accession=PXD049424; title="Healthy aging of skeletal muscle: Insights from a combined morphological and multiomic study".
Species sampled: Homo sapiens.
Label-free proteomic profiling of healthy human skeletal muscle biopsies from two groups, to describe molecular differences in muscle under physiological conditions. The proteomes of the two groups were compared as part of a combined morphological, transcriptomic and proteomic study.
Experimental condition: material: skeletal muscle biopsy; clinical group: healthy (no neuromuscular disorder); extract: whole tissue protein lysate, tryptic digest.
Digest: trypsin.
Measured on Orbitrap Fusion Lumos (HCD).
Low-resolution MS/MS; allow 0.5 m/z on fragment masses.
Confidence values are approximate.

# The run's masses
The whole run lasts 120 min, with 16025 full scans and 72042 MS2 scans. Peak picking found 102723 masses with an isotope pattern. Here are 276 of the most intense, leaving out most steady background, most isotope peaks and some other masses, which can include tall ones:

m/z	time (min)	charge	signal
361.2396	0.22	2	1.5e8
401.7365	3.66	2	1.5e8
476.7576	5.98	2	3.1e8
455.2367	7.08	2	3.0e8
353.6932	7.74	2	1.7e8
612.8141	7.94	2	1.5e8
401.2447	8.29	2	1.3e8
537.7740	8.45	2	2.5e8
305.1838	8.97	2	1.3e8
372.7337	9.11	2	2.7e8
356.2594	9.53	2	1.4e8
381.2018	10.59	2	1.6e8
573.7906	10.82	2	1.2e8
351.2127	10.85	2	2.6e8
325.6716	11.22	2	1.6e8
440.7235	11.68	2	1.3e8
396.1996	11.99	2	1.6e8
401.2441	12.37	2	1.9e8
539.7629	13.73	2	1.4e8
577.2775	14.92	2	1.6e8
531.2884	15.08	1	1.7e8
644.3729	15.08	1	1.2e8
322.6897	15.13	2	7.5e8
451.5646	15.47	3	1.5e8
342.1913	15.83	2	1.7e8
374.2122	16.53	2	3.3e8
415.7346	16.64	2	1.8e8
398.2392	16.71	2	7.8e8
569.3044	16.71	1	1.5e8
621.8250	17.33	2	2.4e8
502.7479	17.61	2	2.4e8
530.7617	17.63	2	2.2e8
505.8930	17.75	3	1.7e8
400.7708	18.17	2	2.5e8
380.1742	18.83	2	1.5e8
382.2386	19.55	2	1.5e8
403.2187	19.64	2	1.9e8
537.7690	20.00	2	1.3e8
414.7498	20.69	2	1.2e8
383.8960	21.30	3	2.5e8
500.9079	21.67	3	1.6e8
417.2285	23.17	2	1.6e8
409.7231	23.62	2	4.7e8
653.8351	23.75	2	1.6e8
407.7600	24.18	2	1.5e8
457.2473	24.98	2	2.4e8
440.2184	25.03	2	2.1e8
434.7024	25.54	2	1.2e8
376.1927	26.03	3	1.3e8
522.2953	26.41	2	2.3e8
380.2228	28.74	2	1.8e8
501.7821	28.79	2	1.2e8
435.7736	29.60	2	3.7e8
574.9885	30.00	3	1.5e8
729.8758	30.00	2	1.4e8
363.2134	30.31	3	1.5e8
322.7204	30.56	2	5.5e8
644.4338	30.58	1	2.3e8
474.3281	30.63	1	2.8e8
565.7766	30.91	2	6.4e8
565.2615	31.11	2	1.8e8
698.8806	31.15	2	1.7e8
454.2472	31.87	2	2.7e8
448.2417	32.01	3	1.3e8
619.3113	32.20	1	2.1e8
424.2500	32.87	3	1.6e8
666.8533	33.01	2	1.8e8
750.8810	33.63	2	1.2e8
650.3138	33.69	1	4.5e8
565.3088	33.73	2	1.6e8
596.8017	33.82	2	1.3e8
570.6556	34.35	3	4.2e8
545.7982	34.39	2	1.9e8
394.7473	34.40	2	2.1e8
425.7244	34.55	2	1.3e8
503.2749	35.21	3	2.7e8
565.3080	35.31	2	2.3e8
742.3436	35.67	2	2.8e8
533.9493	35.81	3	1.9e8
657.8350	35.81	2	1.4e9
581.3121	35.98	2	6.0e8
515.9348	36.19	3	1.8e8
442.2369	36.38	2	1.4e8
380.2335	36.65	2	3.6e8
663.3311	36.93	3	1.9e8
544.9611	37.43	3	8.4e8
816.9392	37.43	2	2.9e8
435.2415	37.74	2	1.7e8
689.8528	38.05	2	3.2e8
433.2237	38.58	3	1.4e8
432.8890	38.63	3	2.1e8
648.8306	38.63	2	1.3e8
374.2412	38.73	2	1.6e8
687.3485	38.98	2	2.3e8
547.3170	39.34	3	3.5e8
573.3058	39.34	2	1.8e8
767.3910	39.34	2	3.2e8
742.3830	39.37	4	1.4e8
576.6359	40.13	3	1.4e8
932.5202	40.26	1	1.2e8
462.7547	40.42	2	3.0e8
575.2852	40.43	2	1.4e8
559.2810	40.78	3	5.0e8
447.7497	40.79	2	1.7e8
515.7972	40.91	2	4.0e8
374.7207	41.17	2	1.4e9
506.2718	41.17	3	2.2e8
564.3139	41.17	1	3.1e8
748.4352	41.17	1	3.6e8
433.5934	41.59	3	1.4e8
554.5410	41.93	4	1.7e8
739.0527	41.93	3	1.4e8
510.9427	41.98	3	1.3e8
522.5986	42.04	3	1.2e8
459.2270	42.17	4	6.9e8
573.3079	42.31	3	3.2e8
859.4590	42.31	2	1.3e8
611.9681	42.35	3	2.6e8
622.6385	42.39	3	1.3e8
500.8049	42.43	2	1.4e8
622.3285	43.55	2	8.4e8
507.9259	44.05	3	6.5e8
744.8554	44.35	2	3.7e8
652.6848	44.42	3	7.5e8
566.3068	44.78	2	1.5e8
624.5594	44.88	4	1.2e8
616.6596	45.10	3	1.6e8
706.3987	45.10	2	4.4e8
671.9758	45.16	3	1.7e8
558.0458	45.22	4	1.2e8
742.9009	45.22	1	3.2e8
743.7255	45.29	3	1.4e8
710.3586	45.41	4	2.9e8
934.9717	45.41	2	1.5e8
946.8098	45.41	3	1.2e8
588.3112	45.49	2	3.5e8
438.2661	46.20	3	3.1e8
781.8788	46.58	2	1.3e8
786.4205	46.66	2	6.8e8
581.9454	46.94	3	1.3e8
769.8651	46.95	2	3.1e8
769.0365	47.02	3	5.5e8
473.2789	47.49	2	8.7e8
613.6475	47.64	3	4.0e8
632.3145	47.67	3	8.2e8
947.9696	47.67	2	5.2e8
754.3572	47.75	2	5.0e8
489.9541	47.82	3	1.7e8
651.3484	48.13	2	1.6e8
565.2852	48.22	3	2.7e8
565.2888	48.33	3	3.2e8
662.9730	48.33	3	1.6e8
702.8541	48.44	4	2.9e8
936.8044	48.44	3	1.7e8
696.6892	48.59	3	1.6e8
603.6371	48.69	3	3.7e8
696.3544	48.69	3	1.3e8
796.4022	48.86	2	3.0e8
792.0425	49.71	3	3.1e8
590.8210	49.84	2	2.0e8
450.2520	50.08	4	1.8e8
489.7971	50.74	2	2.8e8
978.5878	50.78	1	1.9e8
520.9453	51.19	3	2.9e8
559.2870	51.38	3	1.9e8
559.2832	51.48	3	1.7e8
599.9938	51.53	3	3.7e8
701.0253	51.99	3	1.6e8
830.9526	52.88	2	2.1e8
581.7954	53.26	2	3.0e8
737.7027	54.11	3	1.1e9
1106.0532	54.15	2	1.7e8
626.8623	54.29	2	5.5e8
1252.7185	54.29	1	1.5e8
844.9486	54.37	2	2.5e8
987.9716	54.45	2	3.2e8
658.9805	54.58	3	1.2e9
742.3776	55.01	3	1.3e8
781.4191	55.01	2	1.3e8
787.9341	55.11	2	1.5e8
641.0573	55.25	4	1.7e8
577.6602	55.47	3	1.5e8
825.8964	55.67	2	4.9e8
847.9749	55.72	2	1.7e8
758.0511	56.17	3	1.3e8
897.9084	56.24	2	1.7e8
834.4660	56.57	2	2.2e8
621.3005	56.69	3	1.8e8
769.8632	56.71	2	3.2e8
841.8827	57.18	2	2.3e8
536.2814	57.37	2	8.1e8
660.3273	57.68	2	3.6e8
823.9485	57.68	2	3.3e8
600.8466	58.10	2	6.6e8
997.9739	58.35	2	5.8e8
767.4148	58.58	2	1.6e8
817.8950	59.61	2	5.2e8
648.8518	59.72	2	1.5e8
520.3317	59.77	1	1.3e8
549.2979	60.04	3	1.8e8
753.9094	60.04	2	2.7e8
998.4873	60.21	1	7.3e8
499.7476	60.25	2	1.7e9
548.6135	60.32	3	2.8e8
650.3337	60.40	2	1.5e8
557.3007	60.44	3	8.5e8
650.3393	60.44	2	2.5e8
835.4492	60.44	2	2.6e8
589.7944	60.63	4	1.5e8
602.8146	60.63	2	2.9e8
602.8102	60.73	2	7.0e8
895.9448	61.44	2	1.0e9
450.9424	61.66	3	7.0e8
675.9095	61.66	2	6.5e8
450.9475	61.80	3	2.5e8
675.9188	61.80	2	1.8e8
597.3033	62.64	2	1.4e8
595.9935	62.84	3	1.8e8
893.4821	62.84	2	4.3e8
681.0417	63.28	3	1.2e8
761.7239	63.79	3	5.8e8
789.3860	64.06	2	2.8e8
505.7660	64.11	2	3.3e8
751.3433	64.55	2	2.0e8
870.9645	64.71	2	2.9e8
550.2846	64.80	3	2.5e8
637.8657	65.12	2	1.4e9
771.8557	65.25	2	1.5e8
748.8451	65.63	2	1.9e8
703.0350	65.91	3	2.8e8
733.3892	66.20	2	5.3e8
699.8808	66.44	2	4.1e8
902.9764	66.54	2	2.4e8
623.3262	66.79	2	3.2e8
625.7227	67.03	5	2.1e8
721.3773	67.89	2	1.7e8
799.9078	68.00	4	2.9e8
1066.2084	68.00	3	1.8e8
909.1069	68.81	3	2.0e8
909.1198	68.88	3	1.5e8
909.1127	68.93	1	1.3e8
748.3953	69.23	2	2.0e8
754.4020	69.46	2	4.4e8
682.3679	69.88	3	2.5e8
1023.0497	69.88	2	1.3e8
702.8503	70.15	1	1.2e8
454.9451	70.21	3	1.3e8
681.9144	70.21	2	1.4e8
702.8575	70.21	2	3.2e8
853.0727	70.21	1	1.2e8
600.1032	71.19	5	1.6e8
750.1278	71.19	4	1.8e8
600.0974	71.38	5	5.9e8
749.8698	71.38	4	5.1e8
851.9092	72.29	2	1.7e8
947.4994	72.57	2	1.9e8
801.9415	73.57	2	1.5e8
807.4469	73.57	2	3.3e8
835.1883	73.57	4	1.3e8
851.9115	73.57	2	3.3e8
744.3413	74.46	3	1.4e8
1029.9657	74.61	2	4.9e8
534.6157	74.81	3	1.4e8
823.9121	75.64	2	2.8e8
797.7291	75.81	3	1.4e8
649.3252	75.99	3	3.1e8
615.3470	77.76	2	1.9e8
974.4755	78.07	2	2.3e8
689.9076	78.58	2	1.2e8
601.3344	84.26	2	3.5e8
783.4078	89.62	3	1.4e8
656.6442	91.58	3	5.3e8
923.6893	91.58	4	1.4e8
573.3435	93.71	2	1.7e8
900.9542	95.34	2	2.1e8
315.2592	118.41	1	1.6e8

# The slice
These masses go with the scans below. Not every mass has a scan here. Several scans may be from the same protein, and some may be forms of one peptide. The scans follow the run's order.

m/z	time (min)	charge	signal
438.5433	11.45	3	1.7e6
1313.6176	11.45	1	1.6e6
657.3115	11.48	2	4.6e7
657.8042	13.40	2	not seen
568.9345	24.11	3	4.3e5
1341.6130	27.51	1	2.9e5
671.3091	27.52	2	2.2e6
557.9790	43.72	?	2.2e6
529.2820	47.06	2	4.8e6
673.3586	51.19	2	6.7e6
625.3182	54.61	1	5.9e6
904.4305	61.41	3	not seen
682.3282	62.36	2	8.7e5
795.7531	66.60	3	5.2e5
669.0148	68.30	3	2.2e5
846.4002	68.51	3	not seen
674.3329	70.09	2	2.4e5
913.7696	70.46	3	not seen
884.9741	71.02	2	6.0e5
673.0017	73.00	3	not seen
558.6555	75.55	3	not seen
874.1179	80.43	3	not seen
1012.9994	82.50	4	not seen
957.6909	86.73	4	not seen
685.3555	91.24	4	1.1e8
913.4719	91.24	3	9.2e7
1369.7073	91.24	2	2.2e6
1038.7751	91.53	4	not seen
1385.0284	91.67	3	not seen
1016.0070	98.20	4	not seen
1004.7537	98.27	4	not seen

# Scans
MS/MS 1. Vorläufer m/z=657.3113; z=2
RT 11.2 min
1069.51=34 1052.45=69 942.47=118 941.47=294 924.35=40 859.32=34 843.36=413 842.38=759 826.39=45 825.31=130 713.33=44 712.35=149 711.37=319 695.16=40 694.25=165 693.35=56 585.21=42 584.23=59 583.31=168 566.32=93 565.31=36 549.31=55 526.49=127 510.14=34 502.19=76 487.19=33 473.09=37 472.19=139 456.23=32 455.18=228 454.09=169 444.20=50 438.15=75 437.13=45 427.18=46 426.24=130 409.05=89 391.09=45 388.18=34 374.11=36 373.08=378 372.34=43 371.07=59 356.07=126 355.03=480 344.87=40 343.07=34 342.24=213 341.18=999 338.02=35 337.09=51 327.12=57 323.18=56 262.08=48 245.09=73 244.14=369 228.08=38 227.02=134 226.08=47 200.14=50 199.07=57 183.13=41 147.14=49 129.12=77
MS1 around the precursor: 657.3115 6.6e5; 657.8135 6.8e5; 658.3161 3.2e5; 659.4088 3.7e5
Fragment annotation: [(147.14, "y1"), (244.14, "y2"), (341.18, "y3"), (583.31, "y5"), (711.37, "y6"), (842.38, "y7"), (941.47, "y8"), (1069.51, "y9"), (245.09, "b2"), (373.08, "b3"), (472.19, "b4"), (859.32, "b7"), (129.12, "y1-H2O"), (226.08, "y2-H2O"), (323.18, "y3-H2O"), (437.13, "y4-H2O"), (438.15, "y4-NH3"), (565.31, "y5-H2O"), (566.32, "y5-NH3"), (693.35, "y6-H2O"), (694.25, "y6-NH3"), (825.31, "y7-NH3"), (924.35, "y8-NH3"), (227.02, "b2-H2O"), (355.03, "b3-H2O"), (454.09, "b4-H2O"), (444.20, "a4"), (455.18, "b4-NH3 or y4"), (374.11, "b3 M+1"), (473.09, "b4 M+1"), (584.23, "y5 M+1"), (695.16, "y6-NH3 M+1"), (712.35, "y6 M+1"), (826.39, "y7-NH3 M+1"), (843.36, "y7 M+1"), (942.47, "y8 M+1")]
Sequence: EDQVMQQNPPK, very high, 99%

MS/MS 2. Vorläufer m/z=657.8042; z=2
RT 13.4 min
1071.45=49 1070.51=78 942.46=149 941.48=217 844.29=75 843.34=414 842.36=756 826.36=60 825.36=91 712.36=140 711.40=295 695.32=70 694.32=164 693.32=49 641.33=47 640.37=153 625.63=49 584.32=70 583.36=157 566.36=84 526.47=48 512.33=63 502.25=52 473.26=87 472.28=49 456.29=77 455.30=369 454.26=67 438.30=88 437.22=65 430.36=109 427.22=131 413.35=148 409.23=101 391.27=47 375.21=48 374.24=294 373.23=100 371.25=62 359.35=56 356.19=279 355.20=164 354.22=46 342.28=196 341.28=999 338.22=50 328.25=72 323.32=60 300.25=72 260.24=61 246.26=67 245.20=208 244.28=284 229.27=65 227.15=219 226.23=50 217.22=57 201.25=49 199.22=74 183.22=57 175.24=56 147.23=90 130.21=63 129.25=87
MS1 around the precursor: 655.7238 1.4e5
Fragment annotation: [(147.23, "y1"), (244.28, "y2"), (341.28, "y3"), (455.30, "y4"), (583.36, "y5"), (1070.51, "y9"), (373.23, "b3"), (472.28, "b4"), (129.25, "y1-H2O"), (226.23, "y2-H2O"), (323.32, "y3-H2O"), (437.22, "y4-H2O"), (438.30, "y4-NH3"), (566.36, "y5-NH3"), (355.20, "b3-H2O"), (356.19, "b3-NH3"), (454.26, "b4-H2O"), (842.36, "b7-H2O"), (217.22, "a2"), (227.15, "b2-H2O or y2-NH3"), (456.29, "y4 M+1"), (584.32, "y5 M+1")]
Sequence: EDQVMQ[+0.9840]QNPPK, low, 40%; EDQVMQQ[+0.9840]NPPK, very low, 30%; EDQVMQQN[+0.9840]PPK, very low, 20%; EDQ[+0.9840]VMQQNPPK, very low, 5%

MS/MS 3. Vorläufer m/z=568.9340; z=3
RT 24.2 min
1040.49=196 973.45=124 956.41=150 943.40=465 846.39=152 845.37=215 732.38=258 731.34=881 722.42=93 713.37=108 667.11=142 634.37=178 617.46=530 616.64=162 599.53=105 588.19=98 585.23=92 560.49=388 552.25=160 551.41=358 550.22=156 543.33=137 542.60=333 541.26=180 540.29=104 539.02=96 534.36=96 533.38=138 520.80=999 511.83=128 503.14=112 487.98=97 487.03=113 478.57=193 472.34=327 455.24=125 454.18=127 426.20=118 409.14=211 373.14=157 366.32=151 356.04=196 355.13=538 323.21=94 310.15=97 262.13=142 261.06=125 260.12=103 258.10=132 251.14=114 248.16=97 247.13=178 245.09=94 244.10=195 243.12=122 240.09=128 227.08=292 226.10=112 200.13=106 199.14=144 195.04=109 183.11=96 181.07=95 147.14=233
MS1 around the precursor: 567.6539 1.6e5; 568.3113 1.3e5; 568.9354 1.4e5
Against scan 1, this peptide measures about 391.17 Da heavier. The peaks in common include that scan's b3, b4 and y1.
Fragment annotation: [(147.14, "y1"), (262.13, "y2"), (409.14, "y3"), (634.37, "y5"), (731.34, "y6"), (845.37, "y7"), (973.45, "y8"), (617.46, "y10²⁺"), (667.11, "y11²⁺"), (373.14, "b3"), (472.34, "b4"), (244.10, "y2-H2O"), (227.08, "b2-H2O"), (355.13, "b3-H2O"), (454.18, "b4-H2O"), (585.23, "b5-H2O or b10²⁺"), (713.37, "y6-H2O or b12-H2O²⁺")]
Sequence: EDQVMQ[+0.9840]QNPPKFDK, low, 55%; EDQVMQQN[+0.9840]PPKFDK, very low, 20%; EDQVMQQ[+0.9840]NPPKFDK, very low, 10%; EDQVMQQNPPKFDK picked at isotope +1, very low, 5%

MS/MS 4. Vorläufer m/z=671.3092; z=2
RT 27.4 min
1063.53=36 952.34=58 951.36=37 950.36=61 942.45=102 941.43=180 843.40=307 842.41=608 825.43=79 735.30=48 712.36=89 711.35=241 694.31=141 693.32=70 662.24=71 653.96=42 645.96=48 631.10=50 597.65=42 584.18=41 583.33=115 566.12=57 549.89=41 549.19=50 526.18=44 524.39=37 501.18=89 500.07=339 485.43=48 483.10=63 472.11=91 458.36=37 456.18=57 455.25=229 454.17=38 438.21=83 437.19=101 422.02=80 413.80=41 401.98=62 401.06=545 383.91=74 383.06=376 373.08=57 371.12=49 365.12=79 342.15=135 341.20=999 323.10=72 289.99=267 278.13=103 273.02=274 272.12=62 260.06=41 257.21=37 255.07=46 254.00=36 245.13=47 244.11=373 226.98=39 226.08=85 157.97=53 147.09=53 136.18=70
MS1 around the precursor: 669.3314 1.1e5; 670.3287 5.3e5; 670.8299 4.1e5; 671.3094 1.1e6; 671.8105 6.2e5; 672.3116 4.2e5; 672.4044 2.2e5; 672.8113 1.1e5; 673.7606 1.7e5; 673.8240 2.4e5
Relative to scan 1, the neutral mass is about 28.00 Da heavier. Shared peaks include that scan's y1, y2, y3, y5, y6, y7 and y8. Shifted by that mass: that scan's b2 to 273.02, b3 to 401.06, b4 to 500.07.
Fragment annotation: [(147.09, "y1"), (244.11, "y2"), (341.20, "y3"), (455.25, "y4"), (583.33, "y5"), (711.35, "y6"), (842.41, "y7"), (941.43, "y8"), (157.97, "b1"), (273.02, "b2"), (401.06, "b3"), (500.07, "b4"), (631.10, "b5"), (226.08, "y2-H2O"), (323.10, "y3-H2O"), (437.19, "y4-H2O"), (693.32, "y6-H2O"), (694.31, "y6-NH3"), (825.43, "y7-NH3"), (255.07, "b2-H2O"), (383.06, "b3-H2O"), (483.10, "b4-NH3"), (373.08, "a3"), (472.11, "a4"), (662.24, "precursor-H2O²⁺"), (383.91, "b3-H2O M+1"), (401.98, "b3 M+1"), (456.18, "y4 M+1"), (501.18, "b4 M+1"), (584.18, "y5 M+1"), (712.36, "y6 M+1"), (843.40, "y7 M+1"), (942.45, "y8 M+1")]
Sequence: [+27.9949]-EDQVMQQNPPK, high, 85%

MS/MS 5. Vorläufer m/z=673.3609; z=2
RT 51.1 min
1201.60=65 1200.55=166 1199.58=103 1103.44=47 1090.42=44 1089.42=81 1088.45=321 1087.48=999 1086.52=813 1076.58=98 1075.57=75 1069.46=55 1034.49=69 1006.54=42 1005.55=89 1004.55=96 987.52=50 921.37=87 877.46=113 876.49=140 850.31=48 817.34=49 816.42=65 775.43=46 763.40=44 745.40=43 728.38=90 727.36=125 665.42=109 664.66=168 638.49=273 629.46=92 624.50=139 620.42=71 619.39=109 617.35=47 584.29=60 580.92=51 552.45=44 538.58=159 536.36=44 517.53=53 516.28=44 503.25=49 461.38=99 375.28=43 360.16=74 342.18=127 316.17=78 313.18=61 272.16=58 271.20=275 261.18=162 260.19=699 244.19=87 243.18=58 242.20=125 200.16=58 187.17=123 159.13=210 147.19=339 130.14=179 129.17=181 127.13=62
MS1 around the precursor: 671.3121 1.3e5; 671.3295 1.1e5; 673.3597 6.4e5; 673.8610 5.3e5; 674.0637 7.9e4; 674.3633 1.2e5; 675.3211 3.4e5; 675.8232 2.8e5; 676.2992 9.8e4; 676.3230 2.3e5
Fragment annotation: [(147.19, "y1"), (260.19, "y2"), (375.28, "y3"), (619.39, "y5"), (775.43, "y6"), (876.49, "y7"), (1004.55, "y8"), (1075.57, "y9"), (538.58, "y9²⁺"), (271.20, "b2"), (342.18, "b3"), (727.36, "b6"), (1086.52, "b9"), (1199.58, "b10"), (129.17, "y1-H2O"), (242.20, "y2-H2O"), (987.52, "y8-NH3"), (1069.46, "b9-NH3"), (664.66, "precursor-H2O²⁺")]
Sequence: [+27.9949]-LEAQTRPFDLK, high, 85%

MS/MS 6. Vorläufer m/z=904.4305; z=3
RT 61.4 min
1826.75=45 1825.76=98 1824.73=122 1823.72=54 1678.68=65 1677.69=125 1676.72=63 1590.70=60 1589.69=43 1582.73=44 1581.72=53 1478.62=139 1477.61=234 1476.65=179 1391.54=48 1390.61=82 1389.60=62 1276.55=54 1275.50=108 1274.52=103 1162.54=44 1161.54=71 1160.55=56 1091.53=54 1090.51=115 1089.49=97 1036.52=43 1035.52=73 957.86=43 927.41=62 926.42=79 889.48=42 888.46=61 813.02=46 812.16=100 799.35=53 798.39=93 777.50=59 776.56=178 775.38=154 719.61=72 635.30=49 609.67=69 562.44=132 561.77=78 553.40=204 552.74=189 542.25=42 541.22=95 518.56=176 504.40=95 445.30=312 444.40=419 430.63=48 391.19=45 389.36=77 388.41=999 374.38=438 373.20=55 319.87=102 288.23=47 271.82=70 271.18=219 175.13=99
Fragment annotation: [(175.13, "y1"), (391.19, "y3"), (504.40, "y4"), (635.30, "y5"), (798.39, "y6"), (926.42, "y7"), (1089.49, "y8"), (1160.55, "y9"), (1274.52, "y10"), (1389.60, "y11"), (1476.65, "y12"), (1589.69, "y13"), (1676.72, "y14"), (1823.72, "y15"), (541.22, "b5"), (271.18, "b5²⁺"), (319.87, "b6²⁺"), (775.38, "b7"), (388.41, "b7²⁺"), (888.46, "b8"), (1035.52, "b9"), (518.56, "b9²⁺"), (561.77, "b10²⁺"), (719.61, "b13²⁺"), (776.56, "b14²⁺"), (812.16, "b15²⁺"), (444.40, "b4 or b8²⁺"), (542.25, "b5 M+1"), (799.35, "y6 M+1"), (889.48, "b8 M+1"), (1036.52, "b9 M+1")]
Sequence: RSEAPPHIFSISDNAYQYMLTDR, very high, 99%

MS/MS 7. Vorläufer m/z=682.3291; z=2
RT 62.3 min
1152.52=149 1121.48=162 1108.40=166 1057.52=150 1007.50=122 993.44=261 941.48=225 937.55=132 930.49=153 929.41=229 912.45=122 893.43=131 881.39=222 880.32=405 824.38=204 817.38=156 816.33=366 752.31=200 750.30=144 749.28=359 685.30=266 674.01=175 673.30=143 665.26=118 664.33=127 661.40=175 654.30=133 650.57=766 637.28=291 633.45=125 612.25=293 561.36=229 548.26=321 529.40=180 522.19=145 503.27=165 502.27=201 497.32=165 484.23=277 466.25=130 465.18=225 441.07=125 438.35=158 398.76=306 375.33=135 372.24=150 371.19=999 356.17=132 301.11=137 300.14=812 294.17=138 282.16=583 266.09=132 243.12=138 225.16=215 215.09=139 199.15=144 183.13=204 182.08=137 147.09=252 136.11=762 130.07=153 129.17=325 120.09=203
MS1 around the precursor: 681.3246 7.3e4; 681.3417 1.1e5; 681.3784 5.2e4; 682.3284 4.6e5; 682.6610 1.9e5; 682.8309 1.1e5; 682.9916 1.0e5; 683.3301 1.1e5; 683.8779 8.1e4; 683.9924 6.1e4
Fragment annotation: [(147.09, "y1"), (294.17, "y2"), (465.18, "y4"), (612.25, "y5"), (749.28, "y6"), (375.33, "y6²⁺"), (880.32, "y7"), (993.44, "y8"), (497.32, "y8²⁺"), (1121.48, "y10"), (561.36, "y10²⁺"), (243.12, "b2"), (300.14, "b3"), (371.19, "b4"), (484.23, "b5"), (752.31, "b7"), (129.17, "y1-H2O"), (225.16, "b2-H2O"), (282.16, "b3-H2O"), (215.09, "a2"), (673.30, "precursor-H2O²⁺"), (120.09, "immonium F"), (372.24, "b4 M+1"), (750.30, "y6 M+1")]
Sequence: [+27.9949]-LTGAIMHFGNM[+15.9949]K, high, 85%

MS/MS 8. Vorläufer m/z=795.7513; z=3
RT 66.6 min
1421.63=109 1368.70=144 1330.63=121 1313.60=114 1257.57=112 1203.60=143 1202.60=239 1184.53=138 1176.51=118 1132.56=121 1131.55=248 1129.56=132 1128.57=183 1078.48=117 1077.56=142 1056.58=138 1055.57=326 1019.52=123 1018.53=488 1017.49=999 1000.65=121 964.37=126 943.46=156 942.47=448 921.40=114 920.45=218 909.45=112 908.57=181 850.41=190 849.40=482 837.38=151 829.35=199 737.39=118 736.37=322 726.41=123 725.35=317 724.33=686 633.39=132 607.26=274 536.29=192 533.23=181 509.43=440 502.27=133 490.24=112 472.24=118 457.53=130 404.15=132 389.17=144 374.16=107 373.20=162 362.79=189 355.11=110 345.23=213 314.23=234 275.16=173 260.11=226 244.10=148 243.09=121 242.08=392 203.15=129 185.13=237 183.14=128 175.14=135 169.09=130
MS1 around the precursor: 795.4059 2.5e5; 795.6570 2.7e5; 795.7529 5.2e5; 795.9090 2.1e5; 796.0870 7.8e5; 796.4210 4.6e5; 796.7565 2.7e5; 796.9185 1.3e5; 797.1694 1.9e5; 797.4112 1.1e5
Fragment annotation: [(389.17, "y4"), (536.29, "y5"), (607.26, "y6"), (736.37, "y7"), (849.40, "y8"), (920.45, "y9"), (1017.49, "y10"), (509.43, "y10²⁺"), (1131.55, "y11"), (1202.60, "y12"), (1330.63, "y13"), (829.35, "b8"), (942.47, "b9"), (472.24, "b9²⁺"), (1055.57, "b10"), (1368.70, "b13"), (314.23, "y3-H2O"), (1313.60, "y13-NH3"), (169.09, "b2-NH3"), (724.33, "b14-H2O²⁺"), (737.39, "y7 M+1"), (850.41, "y8 M+1"), (921.40, "y9 M+1"), (943.46, "b9 M+1"), (1018.53, "y10 M+1"), (1056.58, "b10 M+1"), (1132.56, "y11 M+1"), (1203.60, "y12 M+1")]
Sequence: GKGTLEDQIIQANPALEAFGNAK, very high, 99%

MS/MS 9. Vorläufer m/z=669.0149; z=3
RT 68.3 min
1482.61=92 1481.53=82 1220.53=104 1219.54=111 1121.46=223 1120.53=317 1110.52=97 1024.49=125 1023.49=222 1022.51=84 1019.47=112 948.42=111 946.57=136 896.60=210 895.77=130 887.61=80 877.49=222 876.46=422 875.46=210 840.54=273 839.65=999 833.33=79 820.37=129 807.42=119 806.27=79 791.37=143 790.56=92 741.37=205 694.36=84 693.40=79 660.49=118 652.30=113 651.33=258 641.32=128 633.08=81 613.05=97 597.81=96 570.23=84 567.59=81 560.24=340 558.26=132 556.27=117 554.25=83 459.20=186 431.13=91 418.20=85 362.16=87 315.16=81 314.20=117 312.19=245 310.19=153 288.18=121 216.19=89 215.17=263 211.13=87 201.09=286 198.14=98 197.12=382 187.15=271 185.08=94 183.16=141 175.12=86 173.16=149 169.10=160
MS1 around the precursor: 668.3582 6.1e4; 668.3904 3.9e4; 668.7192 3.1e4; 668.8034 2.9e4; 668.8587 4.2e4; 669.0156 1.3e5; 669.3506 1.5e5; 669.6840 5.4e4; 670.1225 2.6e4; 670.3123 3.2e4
Fragment annotation: no assignments
Sequence: not identified

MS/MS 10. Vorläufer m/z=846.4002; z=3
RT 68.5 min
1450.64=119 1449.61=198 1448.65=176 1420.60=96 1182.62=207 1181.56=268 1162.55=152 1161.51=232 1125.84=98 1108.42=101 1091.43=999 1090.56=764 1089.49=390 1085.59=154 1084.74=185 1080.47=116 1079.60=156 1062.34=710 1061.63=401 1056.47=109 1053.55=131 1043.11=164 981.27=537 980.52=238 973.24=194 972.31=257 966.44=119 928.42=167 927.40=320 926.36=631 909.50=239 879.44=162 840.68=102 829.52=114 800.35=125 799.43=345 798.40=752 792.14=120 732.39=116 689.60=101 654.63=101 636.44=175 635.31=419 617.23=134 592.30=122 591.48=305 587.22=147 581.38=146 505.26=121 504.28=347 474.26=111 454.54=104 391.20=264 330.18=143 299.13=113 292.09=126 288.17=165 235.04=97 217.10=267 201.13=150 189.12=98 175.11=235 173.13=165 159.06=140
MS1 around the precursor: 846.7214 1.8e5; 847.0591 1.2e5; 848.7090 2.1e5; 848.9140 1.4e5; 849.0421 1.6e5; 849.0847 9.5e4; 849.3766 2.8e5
Compared with scan 6, this peptide measures about 174.09 Da lighter. The peaks in common include scan 6's y1, y3, y4, y5, y6, y7 and y8. Shifted by that mass, divided by the ion's charge: that scan's b14²⁺ to 689.60 (b13²⁺ here).
Fragment annotation: [(175.11, "y1"), (391.20, "y3"), (504.28, "y4"), (635.31, "y5"), (798.40, "y6"), (926.36, "y7"), (1089.49, "y8"), (1125.84, "y19²⁺"), (1161.51, "y20²⁺"), (217.10, "b2"), (288.17, "b3"), (732.39, "b7"), (879.44, "b8"), (966.44, "b9"), (1079.60, "b10"), (689.60, "b13²⁺"), (1448.65, "b14"), (617.23, "y5-H2O"), (1061.63, "b10-H2O"), (189.12, "a2"), (840.68, "precursor-H2O³⁺"), (505.26, "y4 M+1"), (636.44, "y5 M+1"), (799.43, "y6 M+1"), (927.40, "y7 M+1"), (1080.47, "b10 M+1"), (1449.61, "b14 M+1")]
Sequence: SEAPPHIFSISD[-18.0106]NAYQYMLTDR, moderate, 65%; SEAPPHIFSIS[-18.0106]DNAYQYMLTDR, very low, 25%

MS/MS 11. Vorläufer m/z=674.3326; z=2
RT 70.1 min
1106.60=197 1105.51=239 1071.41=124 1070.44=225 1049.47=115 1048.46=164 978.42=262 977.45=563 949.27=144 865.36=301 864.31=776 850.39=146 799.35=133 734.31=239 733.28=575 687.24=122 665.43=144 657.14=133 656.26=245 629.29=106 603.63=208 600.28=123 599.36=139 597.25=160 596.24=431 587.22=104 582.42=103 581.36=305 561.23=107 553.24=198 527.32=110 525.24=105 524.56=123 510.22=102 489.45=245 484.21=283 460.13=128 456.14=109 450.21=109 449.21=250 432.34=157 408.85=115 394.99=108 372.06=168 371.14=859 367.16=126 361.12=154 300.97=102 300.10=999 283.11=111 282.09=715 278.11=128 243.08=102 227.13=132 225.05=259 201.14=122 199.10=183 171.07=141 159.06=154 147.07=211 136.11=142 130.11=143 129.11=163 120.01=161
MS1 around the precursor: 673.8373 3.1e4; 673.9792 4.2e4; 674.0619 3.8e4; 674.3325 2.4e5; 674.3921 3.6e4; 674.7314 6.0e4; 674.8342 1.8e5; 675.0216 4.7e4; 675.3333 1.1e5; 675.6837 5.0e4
Compared with scan 7, this peptide measures about 15.99 Da lighter. Recurring here: scan 7's b2, b3, b4, b5 and y1. Moved by the same mass, divided by the ion's charge: that scan's y2 to 278.11, y4 to 449.21, y5 to 596.24, y6 to 733.28, y6²⁺ to 367.16.
Fragment annotation: [(147.07, "y1"), (278.11, "y2"), (449.21, "y4"), (596.24, "y5"), (733.28, "y6"), (367.16, "y6²⁺"), (864.31, "y7"), (977.45, "y8"), (1048.46, "y9"), (1105.51, "y10"), (553.24, "y10²⁺"), (243.08, "b2"), (300.10, "b3"), (371.14, "b4"), (484.21, "b5"), (1070.44, "b10"), (129.11, "y1-H2O"), (225.05, "b2-H2O"), (282.09, "b3-H2O"), (456.14, "a5"), (665.43, "precursor-H2O²⁺"), (120.01, "immonium F"), (372.06, "b4 M+1"), (865.36, "y7 M+1"), (978.42, "y8 M+1"), (1049.47, "y9 M+1"), (1071.41, "b10 M+1"), (1106.60, "y10 M+1")]
Sequence: [+27.9949]-LTGAIMHFGNMK, high, 90%

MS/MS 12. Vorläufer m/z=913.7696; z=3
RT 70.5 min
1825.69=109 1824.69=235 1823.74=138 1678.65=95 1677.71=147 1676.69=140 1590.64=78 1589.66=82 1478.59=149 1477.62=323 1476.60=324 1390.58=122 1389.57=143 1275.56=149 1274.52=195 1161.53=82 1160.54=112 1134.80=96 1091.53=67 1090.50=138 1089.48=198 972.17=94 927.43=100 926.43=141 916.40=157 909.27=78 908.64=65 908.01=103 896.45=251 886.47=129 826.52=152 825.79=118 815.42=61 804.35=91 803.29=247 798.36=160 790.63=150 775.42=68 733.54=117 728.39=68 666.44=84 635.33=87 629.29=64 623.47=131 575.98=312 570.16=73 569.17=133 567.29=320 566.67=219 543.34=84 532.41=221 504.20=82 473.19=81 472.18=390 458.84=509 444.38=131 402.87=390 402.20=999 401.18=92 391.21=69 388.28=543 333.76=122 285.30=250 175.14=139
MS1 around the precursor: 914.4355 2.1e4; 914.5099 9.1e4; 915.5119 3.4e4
Against scan 6, this peptide measures about 28.02 Da heavier. Shared peaks include scan 6's y8, y9, y10, y11, y12, y13, y14 and y15. Shifted by that mass, divided by the ion's charge: scan 6's b5 to 569.17, b5²⁺ to 285.30, b6²⁺ to 333.76, b7 to 803.29, b7²⁺ to 402.20.
Fragment annotation: [(175.14, "y1"), (391.21, "y3"), (504.20, "y4"), (635.33, "y5"), (798.36, "y6"), (926.43, "y7"), (1089.48, "y8"), (1160.54, "y9"), (1274.52, "y10"), (1389.57, "y11"), (1476.60, "y12"), (1589.66, "y13"), (1676.69, "y14"), (1823.74, "y15"), (1134.80, "y19²⁺"), (401.18, "b3"), (472.18, "b4"), (569.17, "b5"), (285.30, "b5²⁺"), (333.76, "b6²⁺"), (803.29, "b7"), (402.20, "b7²⁺"), (916.40, "b8"), (458.84, "b8²⁺"), (532.41, "b9²⁺"), (575.98, "b10²⁺"), (733.54, "b13²⁺"), (790.63, "b14²⁺"), (825.79, "b15²⁺"), (909.27, "y7-NH3"), (623.47, "b11-H2O²⁺"), (775.42, "a7"), (473.19, "b4 M+1"), (804.35, "b7 M+1"), (927.43, "y7 M+1"), (1090.50, "y8 M+1"), (1161.53, "y9 M+1"), (1275.56, "y10 M+1"), (1390.58, "y11 M+1"), (1477.62, "y12 M+1"), (1590.64, "y13 M+1"), (1677.71, "y14 M+1")]
Sequence: [+27.9949]-RSEAPPHIFSISDNAYQYMLTDR, moderate, 70%; RS[+27.9949]EAPPHIFSISDNAYQYMLTDR, very low, 10%

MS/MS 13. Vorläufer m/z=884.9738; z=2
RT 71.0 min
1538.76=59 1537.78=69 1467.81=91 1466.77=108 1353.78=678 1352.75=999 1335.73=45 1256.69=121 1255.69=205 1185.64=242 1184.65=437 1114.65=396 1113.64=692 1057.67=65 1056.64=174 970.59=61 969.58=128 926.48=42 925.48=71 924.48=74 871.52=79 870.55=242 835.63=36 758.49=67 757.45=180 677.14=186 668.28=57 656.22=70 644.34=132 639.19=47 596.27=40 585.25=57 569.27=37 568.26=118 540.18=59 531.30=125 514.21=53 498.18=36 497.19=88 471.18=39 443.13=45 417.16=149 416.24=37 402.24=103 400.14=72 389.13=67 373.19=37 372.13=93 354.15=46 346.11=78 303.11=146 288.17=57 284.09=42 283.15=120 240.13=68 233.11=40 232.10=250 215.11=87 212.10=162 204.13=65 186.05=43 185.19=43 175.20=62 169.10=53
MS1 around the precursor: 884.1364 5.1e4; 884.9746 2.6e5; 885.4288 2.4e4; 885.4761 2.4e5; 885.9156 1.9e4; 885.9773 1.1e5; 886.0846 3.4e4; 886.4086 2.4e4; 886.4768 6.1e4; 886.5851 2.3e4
Fragment annotation: [(175.20, "y1"), (288.17, "y2"), (402.24, "y3"), (531.30, "y4"), (644.34, "y5"), (757.45, "y6"), (870.55, "y7"), (969.58, "y8"), (1056.64, "y9"), (1113.64, "y10"), (1184.65, "y11"), (1255.69, "y12"), (1352.75, "y13"), (677.14, "y13²⁺"), (1466.77, "y14"), (1537.78, "y15"), (232.10, "b2"), (303.11, "b3"), (417.16, "b4"), (585.25, "b6"), (656.22, "b7"), (1335.73, "y13-NH3"), (400.14, "b4-NH3"), (497.19, "b5-NH3"), (568.26, "b6-NH3"), (639.19, "b7-NH3"), (204.13, "a2"), (389.13, "a4"), (498.18, "b5-NH3 M+1"), (569.27, "b6-NH3 M+1"), (758.49, "y6 M+1"), (871.52, "y7 M+1"), (970.59, "y8 M+1"), (1057.67, "y9 M+1"), (1114.65, "y10 M+1"), (1185.64, "y11 M+1"), (1256.69, "y12 M+1"), (1353.78, "y13 M+1"), (1467.81, "y14 M+1"), (1538.76, "y15 M+1")]
Sequence: AC[+57.0215]ANPAAGSVILLENLR, very high, 99%

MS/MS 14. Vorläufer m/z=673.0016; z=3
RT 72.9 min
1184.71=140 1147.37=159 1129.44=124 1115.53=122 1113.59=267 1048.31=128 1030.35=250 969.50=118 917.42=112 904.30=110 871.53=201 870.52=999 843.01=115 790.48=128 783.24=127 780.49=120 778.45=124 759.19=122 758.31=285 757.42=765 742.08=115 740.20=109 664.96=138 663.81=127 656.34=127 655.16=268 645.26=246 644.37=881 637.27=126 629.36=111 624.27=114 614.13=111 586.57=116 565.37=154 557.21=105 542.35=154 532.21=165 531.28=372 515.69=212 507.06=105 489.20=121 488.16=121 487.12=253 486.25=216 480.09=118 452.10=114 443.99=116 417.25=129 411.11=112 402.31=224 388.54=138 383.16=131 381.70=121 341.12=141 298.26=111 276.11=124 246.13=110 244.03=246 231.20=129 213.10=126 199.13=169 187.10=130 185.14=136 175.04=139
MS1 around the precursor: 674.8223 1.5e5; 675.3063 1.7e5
Against scan 13, the neutral mass is about 248.05 Da heavier. Shared peaks include scan 13's y3, y4, y5, y6, y7, y8, y10 and y11. Moved by the same mass: that scan's b2 to 480.09, b7 to 904.30.
Fragment annotation: [(175.04, "y1"), (402.31, "y3"), (531.28, "y4"), (644.37, "y5"), (757.42, "y6"), (870.52, "y7"), (969.50, "y8"), (1113.59, "y10"), (1184.71, "y11"), (480.09, "b2"), (904.30, "b7"), (1048.31, "b9"), (1147.37, "b10"), (1030.35, "b9-H2O"), (515.69, "b9-H2O²⁺"), (1129.44, "b10-H2O"), (565.37, "b10-H2O²⁺"), (452.10, "a2"), (532.21, "y4 M+1"), (645.26, "y5 M+1"), (758.31, "y6 M+1"), (871.53, "y7 M+1")]
Sequence: AC[+305.0682]ANPAAGSVILLENLR, high, 90%

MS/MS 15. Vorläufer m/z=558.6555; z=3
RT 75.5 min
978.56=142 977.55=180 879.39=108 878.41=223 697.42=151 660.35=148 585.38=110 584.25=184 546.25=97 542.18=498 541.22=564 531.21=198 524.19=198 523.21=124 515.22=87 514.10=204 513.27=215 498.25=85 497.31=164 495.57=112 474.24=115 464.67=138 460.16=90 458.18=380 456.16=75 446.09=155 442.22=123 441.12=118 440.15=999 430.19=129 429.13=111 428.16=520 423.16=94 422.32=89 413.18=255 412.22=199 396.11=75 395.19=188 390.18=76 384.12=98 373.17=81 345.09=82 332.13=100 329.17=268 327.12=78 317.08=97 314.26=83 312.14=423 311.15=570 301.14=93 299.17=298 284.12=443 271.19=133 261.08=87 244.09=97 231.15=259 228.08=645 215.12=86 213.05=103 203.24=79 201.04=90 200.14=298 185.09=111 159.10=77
Fragment annotation: no assignments
Sequence: unidentified

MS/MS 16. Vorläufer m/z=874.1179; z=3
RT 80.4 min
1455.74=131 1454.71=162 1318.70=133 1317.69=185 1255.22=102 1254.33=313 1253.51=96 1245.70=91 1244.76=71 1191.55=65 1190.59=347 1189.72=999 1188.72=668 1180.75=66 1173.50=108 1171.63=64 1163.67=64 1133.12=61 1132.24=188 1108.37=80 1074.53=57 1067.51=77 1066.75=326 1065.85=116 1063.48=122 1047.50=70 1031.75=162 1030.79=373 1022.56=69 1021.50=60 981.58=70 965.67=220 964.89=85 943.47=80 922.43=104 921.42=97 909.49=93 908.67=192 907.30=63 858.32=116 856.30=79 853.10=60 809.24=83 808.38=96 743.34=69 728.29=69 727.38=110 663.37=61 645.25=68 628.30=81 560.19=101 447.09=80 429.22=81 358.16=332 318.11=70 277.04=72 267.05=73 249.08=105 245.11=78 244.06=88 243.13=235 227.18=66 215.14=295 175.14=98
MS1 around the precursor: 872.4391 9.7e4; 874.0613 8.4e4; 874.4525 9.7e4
Fragment annotation: [(175.14, "y1"), (645.25, "y5"), (808.38, "y6"), (921.42, "y7"), (1188.72, "y10"), (1317.69, "y11"), (1454.71, "y12"), (858.32, "y14²⁺"), (908.67, "y15²⁺"), (964.89, "y16²⁺"), (1030.79, "y17²⁺"), (1253.51, "y21²⁺"), (243.13, "b2"), (358.16, "b3"), (560.19, "b5"), (628.30, "y5-NH3"), (1074.53, "y9-NH3"), (1171.63, "y10-NH3"), (1021.50, "y17-H2O²⁺"), (1244.76, "y21-H2O²⁺"), (215.14, "a2"), (663.37, "a6"), (1318.70, "y11 M+1"), (1455.74, "y12 M+1")]
Sequence: IEDMAMLTFLHEPAVLYNLKDR picked at isotope +1, high, 95%

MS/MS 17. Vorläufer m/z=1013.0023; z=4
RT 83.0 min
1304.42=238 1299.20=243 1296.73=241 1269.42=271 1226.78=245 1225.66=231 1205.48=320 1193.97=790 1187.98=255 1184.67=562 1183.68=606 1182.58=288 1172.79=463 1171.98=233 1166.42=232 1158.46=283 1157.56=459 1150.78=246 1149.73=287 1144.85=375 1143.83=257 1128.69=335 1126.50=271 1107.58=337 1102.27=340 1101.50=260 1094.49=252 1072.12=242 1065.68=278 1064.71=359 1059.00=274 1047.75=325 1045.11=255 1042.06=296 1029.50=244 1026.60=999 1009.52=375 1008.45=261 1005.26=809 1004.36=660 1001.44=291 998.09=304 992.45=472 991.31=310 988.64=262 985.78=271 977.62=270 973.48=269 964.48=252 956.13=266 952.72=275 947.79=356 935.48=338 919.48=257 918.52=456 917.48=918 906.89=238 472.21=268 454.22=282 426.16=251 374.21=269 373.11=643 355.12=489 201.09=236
Fragment annotation: [(917.48, "y8"), (1183.68, "y10"), (1296.73, "y11"), (1004.36, "y17²⁺"), (1126.50, "y19²⁺"), (1182.58, "y20²⁺"), (1304.42, "y22²⁺"), (1026.60, "y26³⁺"), (373.11, "b3"), (472.21, "b4"), (973.48, "b8"), (964.48, "b16²⁺"), (1045.11, "b26³⁺"), (1029.50, "y9-NH3"), (355.12, "b3-H2O"), (454.22, "b4-H2O"), (1008.45, "precursor-H2O⁴⁺"), (918.52, "y8 M+1"), (1184.67, "y10 M+1")]
Sequence: EDQVMQQNPPKFDKIEDMAM[+15.9949]LTFLHEPAVLYNLK, low, 60%; EDQVMQQNPPKFDKIEDM[+15.9949]AMLTFLHEPAVLYNLK, low, 40%

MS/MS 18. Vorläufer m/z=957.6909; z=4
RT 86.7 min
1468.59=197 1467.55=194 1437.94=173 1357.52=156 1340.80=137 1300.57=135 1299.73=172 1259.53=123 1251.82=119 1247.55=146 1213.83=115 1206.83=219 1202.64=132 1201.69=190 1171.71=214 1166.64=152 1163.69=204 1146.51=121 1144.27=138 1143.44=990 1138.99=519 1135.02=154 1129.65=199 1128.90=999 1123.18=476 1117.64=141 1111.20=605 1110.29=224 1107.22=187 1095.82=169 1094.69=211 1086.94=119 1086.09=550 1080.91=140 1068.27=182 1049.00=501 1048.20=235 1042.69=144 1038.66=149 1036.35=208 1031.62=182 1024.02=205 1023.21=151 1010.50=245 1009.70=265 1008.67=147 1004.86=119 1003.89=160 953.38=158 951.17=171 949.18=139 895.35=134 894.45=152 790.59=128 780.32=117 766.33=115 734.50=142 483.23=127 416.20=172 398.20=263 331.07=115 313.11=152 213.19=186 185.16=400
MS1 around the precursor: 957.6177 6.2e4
Fragment annotation: [(766.33, "y6"), (894.45, "y7"), (1031.62, "y8"), (1146.51, "y9"), (1247.55, "y10"), (734.50, "y12²⁺"), (1094.69, "y18²⁺"), (1206.83, "y20²⁺"), (1299.73, "y21²⁺"), (1357.52, "y22²⁺"), (1086.09, "y27³⁺"), (1128.90, "y29³⁺"), (331.07, "b4"), (951.17, "b18²⁺"), (313.11, "b4-H2O"), (483.23, "b6-H2O"), (1171.71, "b22-H2O²⁺"), (416.20, "a5"), (1467.55, "y12 or b27²⁺")]
Sequence: EGSGIGAIDSNLDWSHNFTNMLGYTDHQFTELTR picked at isotope +1, moderate, 65%; EGSGIGAIDSNLDWSHN[+0.9840]FTNMLGYTDHQFTELTR, very low, 10%; EGSGIGAIDSNLDWSHNFTN[+0.9840]MLGYTDHQFTELTR, very low, 5%

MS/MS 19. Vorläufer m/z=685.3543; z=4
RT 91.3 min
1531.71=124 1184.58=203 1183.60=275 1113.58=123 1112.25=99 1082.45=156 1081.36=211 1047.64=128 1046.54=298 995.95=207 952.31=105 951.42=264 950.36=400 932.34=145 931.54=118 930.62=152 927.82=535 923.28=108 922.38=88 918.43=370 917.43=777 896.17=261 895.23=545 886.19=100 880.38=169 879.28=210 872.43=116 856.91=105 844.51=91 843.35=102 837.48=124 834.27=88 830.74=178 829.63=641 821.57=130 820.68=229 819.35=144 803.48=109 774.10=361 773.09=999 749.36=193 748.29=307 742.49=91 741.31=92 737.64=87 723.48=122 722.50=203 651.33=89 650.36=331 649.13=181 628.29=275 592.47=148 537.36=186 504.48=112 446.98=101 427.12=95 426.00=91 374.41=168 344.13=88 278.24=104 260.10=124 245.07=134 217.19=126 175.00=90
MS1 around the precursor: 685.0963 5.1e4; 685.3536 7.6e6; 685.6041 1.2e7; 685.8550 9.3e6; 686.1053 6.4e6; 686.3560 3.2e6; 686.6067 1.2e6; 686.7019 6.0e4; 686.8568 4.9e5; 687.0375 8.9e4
Fragment annotation: [(260.10, "y2"), (537.36, "y4"), (650.36, "y5"), (749.36, "y6"), (917.43, "y8"), (1046.54, "y9"), (1183.60, "y10"), (592.47, "y10²⁺"), (649.13, "y11²⁺"), (722.50, "y12²⁺"), (773.09, "y13²⁺"), (829.63, "y14²⁺"), (895.23, "y15²⁺"), (930.62, "y16²⁺"), (748.29, "b6"), (879.28, "b7"), (950.36, "b8"), (1081.36, "b9"), (245.07, "b2-H2O"), (932.34, "b8-H2O"), (922.38, "a8"), (995.95, "y17²⁺ or b17²⁺"), (651.33, "y5 M+1"), (918.43, "y8 M+1"), (951.42, "b8 M+1"), (1047.64, "y9 M+1"), (1082.45, "b9 M+1"), (1184.58, "y10 M+1")]
Sequence: FDKIEDMAMLTFLHEPAVLYNLK, very high, 99%

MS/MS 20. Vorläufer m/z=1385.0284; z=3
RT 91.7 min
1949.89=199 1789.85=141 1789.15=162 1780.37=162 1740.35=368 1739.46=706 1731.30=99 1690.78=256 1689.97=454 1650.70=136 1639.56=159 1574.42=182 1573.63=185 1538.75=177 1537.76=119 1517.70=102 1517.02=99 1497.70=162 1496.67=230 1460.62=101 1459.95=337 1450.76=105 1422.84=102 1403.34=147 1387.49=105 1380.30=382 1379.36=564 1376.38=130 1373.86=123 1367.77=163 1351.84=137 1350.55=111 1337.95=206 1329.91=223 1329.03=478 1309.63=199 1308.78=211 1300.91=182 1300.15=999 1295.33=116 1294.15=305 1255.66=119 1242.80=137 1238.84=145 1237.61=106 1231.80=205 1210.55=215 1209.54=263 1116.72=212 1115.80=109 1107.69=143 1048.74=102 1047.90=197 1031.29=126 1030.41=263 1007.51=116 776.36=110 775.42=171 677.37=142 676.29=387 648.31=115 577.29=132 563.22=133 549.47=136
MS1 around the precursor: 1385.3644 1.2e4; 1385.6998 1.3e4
Fragment annotation: [(1209.54, "y11"), (1450.76, "y14"), (1537.76, "y15"), (1650.70, "y16"), (1047.90, "y20²⁺"), (1329.03, "y25²⁺"), (1459.95, "y27²⁺"), (1517.70, "y28²⁺"), (1573.63, "y29²⁺"), (1639.56, "y30²⁺"), (1689.97, "y31²⁺"), (1739.46, "y32²⁺"), (1789.15, "y33²⁺"), (1238.84, "y34³⁺"), (1949.89, "y36²⁺"), (1300.15, "y36³⁺"), (1337.95, "y37³⁺"), (577.29, "b6"), (676.29, "b7"), (775.42, "b8"), (1007.51, "b10"), (1350.55, "b13"), (1030.41, "b19²⁺"), (1387.49, "b26²⁺"), (648.31, "a7"), (1308.78, "b24²⁺ or y12"), (677.37, "b7 M+1"), (776.36, "b8 M+1"), (1210.55, "y11 M+1")]
Sequence: AALPSHVVTMLDN[+0.9840]FPTNLHPMSQLSAAVTALNSESNFAR, low, 40%; AALPSHVVTMLDNFPTN[+0.9840]LHPMSQLSAAVTALNSESNFAR, very low, 30%; AALPSHVVTMLDNFPTNLHPMSQ[+0.9840]LSAAVTALNSESNFAR, very low, 10%; AALPSHVVTMLDNFPTNLHPMSQLSAAVTALN[+0.9840]SESNFAR, very low, 5%

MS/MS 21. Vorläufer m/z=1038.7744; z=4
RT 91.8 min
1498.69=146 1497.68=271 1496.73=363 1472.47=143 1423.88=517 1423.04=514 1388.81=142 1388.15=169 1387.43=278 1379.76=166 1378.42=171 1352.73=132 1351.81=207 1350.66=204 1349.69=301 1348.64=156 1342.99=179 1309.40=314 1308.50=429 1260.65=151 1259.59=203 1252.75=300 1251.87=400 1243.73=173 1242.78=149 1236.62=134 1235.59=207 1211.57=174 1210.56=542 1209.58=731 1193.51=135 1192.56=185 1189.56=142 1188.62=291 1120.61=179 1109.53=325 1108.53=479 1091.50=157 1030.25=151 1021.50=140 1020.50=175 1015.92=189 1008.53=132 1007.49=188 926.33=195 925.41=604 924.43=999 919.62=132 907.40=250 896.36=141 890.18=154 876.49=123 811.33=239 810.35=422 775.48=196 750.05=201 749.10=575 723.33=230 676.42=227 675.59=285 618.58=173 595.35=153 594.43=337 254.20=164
Fragment annotation: [(254.20, "y4²⁺"), (594.43, "y5"), (723.33, "y6"), (810.35, "y7"), (924.43, "y8"), (1108.53, "y10"), (1209.58, "y11"), (1379.76, "y13"), (890.18, "y17²⁺"), (775.48, "b8"), (876.49, "b9"), (1007.49, "b10"), (1120.61, "b11"), (1235.59, "b12"), (618.58, "b12²⁺"), (1349.69, "b13"), (675.59, "b13²⁺"), (1496.73, "b14"), (749.10, "b14²⁺"), (1030.25, "b19²⁺"), (1251.87, "b23²⁺"), (1351.81, "b25²⁺"), (1387.43, "b26²⁺"), (1423.04, "b27²⁺"), (1472.47, "b28²⁺"), (907.40, "y8-NH3"), (1020.50, "y9-NH3"), (1091.50, "y10-NH3"), (1242.78, "b23-H2O²⁺"), (1378.42, "b26-H2O²⁺"), (1192.56, "y11-NH3 or y33³⁺"), (1308.50, "y12 or b24²⁺"), (595.35, "y5 M+1"), (811.33, "y7 M+1"), (925.41, "y8 M+1"), (1008.53, "b10 M+1"), (1021.50, "y9-NH3 M+1"), (1109.53, "y10 M+1"), (1210.56, "y11 M+1"), (1236.62, "b12 M+1"), (1350.66, "b13 M+1"), (1497.68, "b14 M+1")]
Sequence: AALPSHVVTMLDNFPTNLHPMSQLSAAVTALNSESNFAR, very high, 99%

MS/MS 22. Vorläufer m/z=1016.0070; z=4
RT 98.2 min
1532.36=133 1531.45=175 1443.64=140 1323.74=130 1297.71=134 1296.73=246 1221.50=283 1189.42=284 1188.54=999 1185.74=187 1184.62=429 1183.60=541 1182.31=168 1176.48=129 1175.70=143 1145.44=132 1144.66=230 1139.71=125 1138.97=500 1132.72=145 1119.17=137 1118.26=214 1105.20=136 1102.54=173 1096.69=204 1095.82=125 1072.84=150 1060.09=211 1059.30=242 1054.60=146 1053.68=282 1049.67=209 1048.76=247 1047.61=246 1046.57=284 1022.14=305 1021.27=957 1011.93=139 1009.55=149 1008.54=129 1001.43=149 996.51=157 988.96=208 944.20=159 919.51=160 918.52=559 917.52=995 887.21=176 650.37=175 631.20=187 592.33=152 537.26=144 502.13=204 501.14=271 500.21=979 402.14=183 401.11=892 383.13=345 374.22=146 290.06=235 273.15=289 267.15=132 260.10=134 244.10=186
Compared with scan 4, this peptide measures about 2719.40 Da heavier. Shared peaks include scan 4's b2, b3, b4 and b5.
Fragment annotation: [(260.10, "y2"), (374.22, "y3"), (537.26, "y4"), (650.37, "y5"), (917.52, "y8"), (1046.57, "y9"), (1183.60, "y10"), (592.33, "y10²⁺"), (1296.73, "y11"), (1443.64, "y12"), (996.51, "y17²⁺"), (1053.68, "y18²⁺"), (1118.26, "y19²⁺"), (1021.27, "y26³⁺"), (273.15, "b2"), (401.11, "b3"), (500.21, "b4"), (631.20, "b5"), (887.21, "b7"), (1001.43, "b8"), (383.13, "b3-H2O"), (402.14, "b3 M+1"), (501.14, "b4 M+1"), (918.52, "y8 M+1"), (1184.62, "y10 M+1"), (1297.71, "y11 M+1")]
Sequence: [+27.9949]-EDQVMQQNPPKFDKIEDMAMLTFLHEPAVLYNLK, high, 90%

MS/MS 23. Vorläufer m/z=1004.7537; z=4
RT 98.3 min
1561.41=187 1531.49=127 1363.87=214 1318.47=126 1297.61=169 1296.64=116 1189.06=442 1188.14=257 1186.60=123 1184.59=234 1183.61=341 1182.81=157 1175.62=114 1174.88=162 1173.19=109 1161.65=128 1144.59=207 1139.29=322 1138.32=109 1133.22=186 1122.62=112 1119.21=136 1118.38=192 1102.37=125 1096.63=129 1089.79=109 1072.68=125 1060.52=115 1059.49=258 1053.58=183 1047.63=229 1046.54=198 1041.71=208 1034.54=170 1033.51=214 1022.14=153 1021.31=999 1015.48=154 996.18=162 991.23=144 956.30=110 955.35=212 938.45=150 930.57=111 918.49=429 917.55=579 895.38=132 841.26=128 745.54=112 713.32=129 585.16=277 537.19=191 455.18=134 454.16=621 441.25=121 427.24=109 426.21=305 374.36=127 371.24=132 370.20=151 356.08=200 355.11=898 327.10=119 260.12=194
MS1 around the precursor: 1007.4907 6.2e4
Fragment annotation: [(260.12, "y2"), (537.19, "y4"), (917.55, "y8"), (1046.54, "y9"), (1183.61, "y10"), (930.57, "y16²⁺"), (996.18, "y17²⁺"), (1118.38, "y19²⁺"), (1174.88, "y20²⁺"), (1021.31, "y26³⁺"), (355.11, "b3-H2O"), (454.16, "b4-H2O"), (585.16, "b5-H2O"), (841.26, "b7-H2O"), (713.32, "b12²⁺ or b6-H2O"), (1296.64, "y11 or y22²⁺"), (918.49, "y8 M+1"), (1184.59, "y10 M+1")]
Sequence: EDQVMQQN[-17.0265]PPKFDKIEDMAMLTFLHEPAVLYNLK, very low, 20%; EDQVMQ[-17.0265]QNPPKFDKIEDMAMLTFLHEPAVLYNLK, very low, 5%; EDQVMQQ[-17.0265]NPPKFDKIEDMAMLTFLHEPAVLYNLK, very low, 5%

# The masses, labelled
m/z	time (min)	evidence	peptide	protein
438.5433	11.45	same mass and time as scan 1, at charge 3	EDQVMQQNPPK	MYH7
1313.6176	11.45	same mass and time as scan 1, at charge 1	EDQVMQQNPPK	MYH7
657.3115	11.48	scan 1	EDQVMQQNPPK	MYH7
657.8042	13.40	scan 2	EDQVMQ[+0.9840]QNPPK (site uncertain)	MYH7
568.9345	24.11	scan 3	EDQVMQ[+0.9840]QNPPKFDK (modification uncertain)	MYH7
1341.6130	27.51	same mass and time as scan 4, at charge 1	[+27.9949]-EDQVMQQNPPK	MYH7
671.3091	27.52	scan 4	[+27.9949]-EDQVMQQNPPK	MYH7
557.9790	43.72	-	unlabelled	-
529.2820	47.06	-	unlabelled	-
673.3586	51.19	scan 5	[+27.9949]-LEAQTRPFDLK	MYH7
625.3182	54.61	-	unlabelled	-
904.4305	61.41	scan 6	RSEAPPHIFSISDNAYQYMLTDR	MYH7 (or a close relative)
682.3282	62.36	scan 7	[+27.9949]-LTGAIMHFGNM[+15.9949]K	MYH7 (or a close relative)
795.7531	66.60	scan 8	GKGTLEDQIIQANPALEAFGNAK	MYH7
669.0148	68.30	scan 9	unlabelled	-
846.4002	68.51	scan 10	SEAPPHIFSISD[-18.0106]NAYQYMLTDR (site uncertain)	MYH7 (or a close relative)
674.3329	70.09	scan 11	[+27.9949]-LTGAIMHFGNMK	MYH7 (or a close relative)
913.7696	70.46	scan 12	[+27.9949]-RSEAPPHIFSISDNAYQYMLTDR (uncertain)	MYH7 (or a close relative), if the peptide is right
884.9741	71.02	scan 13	AC[+57.0215]ANPAAGSVILLENLR	PGK1
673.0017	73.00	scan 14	AC[+305.0682]ANPAAGSVILLENLR	PGK1
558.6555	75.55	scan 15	unlabelled	-
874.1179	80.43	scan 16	IEDMAMLTFLHEPAVLYNLKDR picked at isotope +1	MYH7
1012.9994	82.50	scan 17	EDQVMQQNPPKFDKIEDMAM[+15.9949]LTFLHEPAVLYNLK (site uncertain)	MYH7
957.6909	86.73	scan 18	EGSGIGAIDSNLDWSHNFTNMLGYTDHQFTELTR picked at isotope +1 (modification uncertain)	CS
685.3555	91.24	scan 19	FDKIEDMAMLTFLHEPAVLYNLK	MYH7
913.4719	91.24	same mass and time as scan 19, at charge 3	FDKIEDMAMLTFLHEPAVLYNLK	MYH7
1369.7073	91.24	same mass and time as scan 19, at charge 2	FDKIEDMAMLTFLHEPAVLYNLK	MYH7
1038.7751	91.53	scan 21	AALPSHVVTMLDNFPTNLHPMSQLSAAVTALNSESNFAR	CS
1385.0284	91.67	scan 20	AALPSHVVTMLDN[+0.9840]FPTNLHPMSQLSAAVTALNSESNFAR (site uncertain)	CS
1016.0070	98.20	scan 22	[+27.9949]-EDQVMQQNPPKFDKIEDMAMLTFLHEPAVLYNLK	MYH7
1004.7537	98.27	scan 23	EDQVMQQN[-17.0265]PPKFDKIEDMAMLTFLHEPAVLYNLK (only a guess)	MYH7, if the peptide is right

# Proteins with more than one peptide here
- Scans 1, 2, 3, 4, 5, 6, 7, 8, 10, 11, 16, 17, 19 and 22: 10 peptides of Myosin-7 (MYH7, P12883). These scans cover residues 24-34, 73-108, 147-169, 212-234 and 352-363 of its 1935 residues. 3 of the peptides could also come from a close relative. Scans 12 and 23 may belong here too.
- Scans 18, 20 and 21: 2 peptides of Citrate synthase, mitochondrial (CS, O75390). These scans cover residues 145-183 and 223-256 of its 466 residues.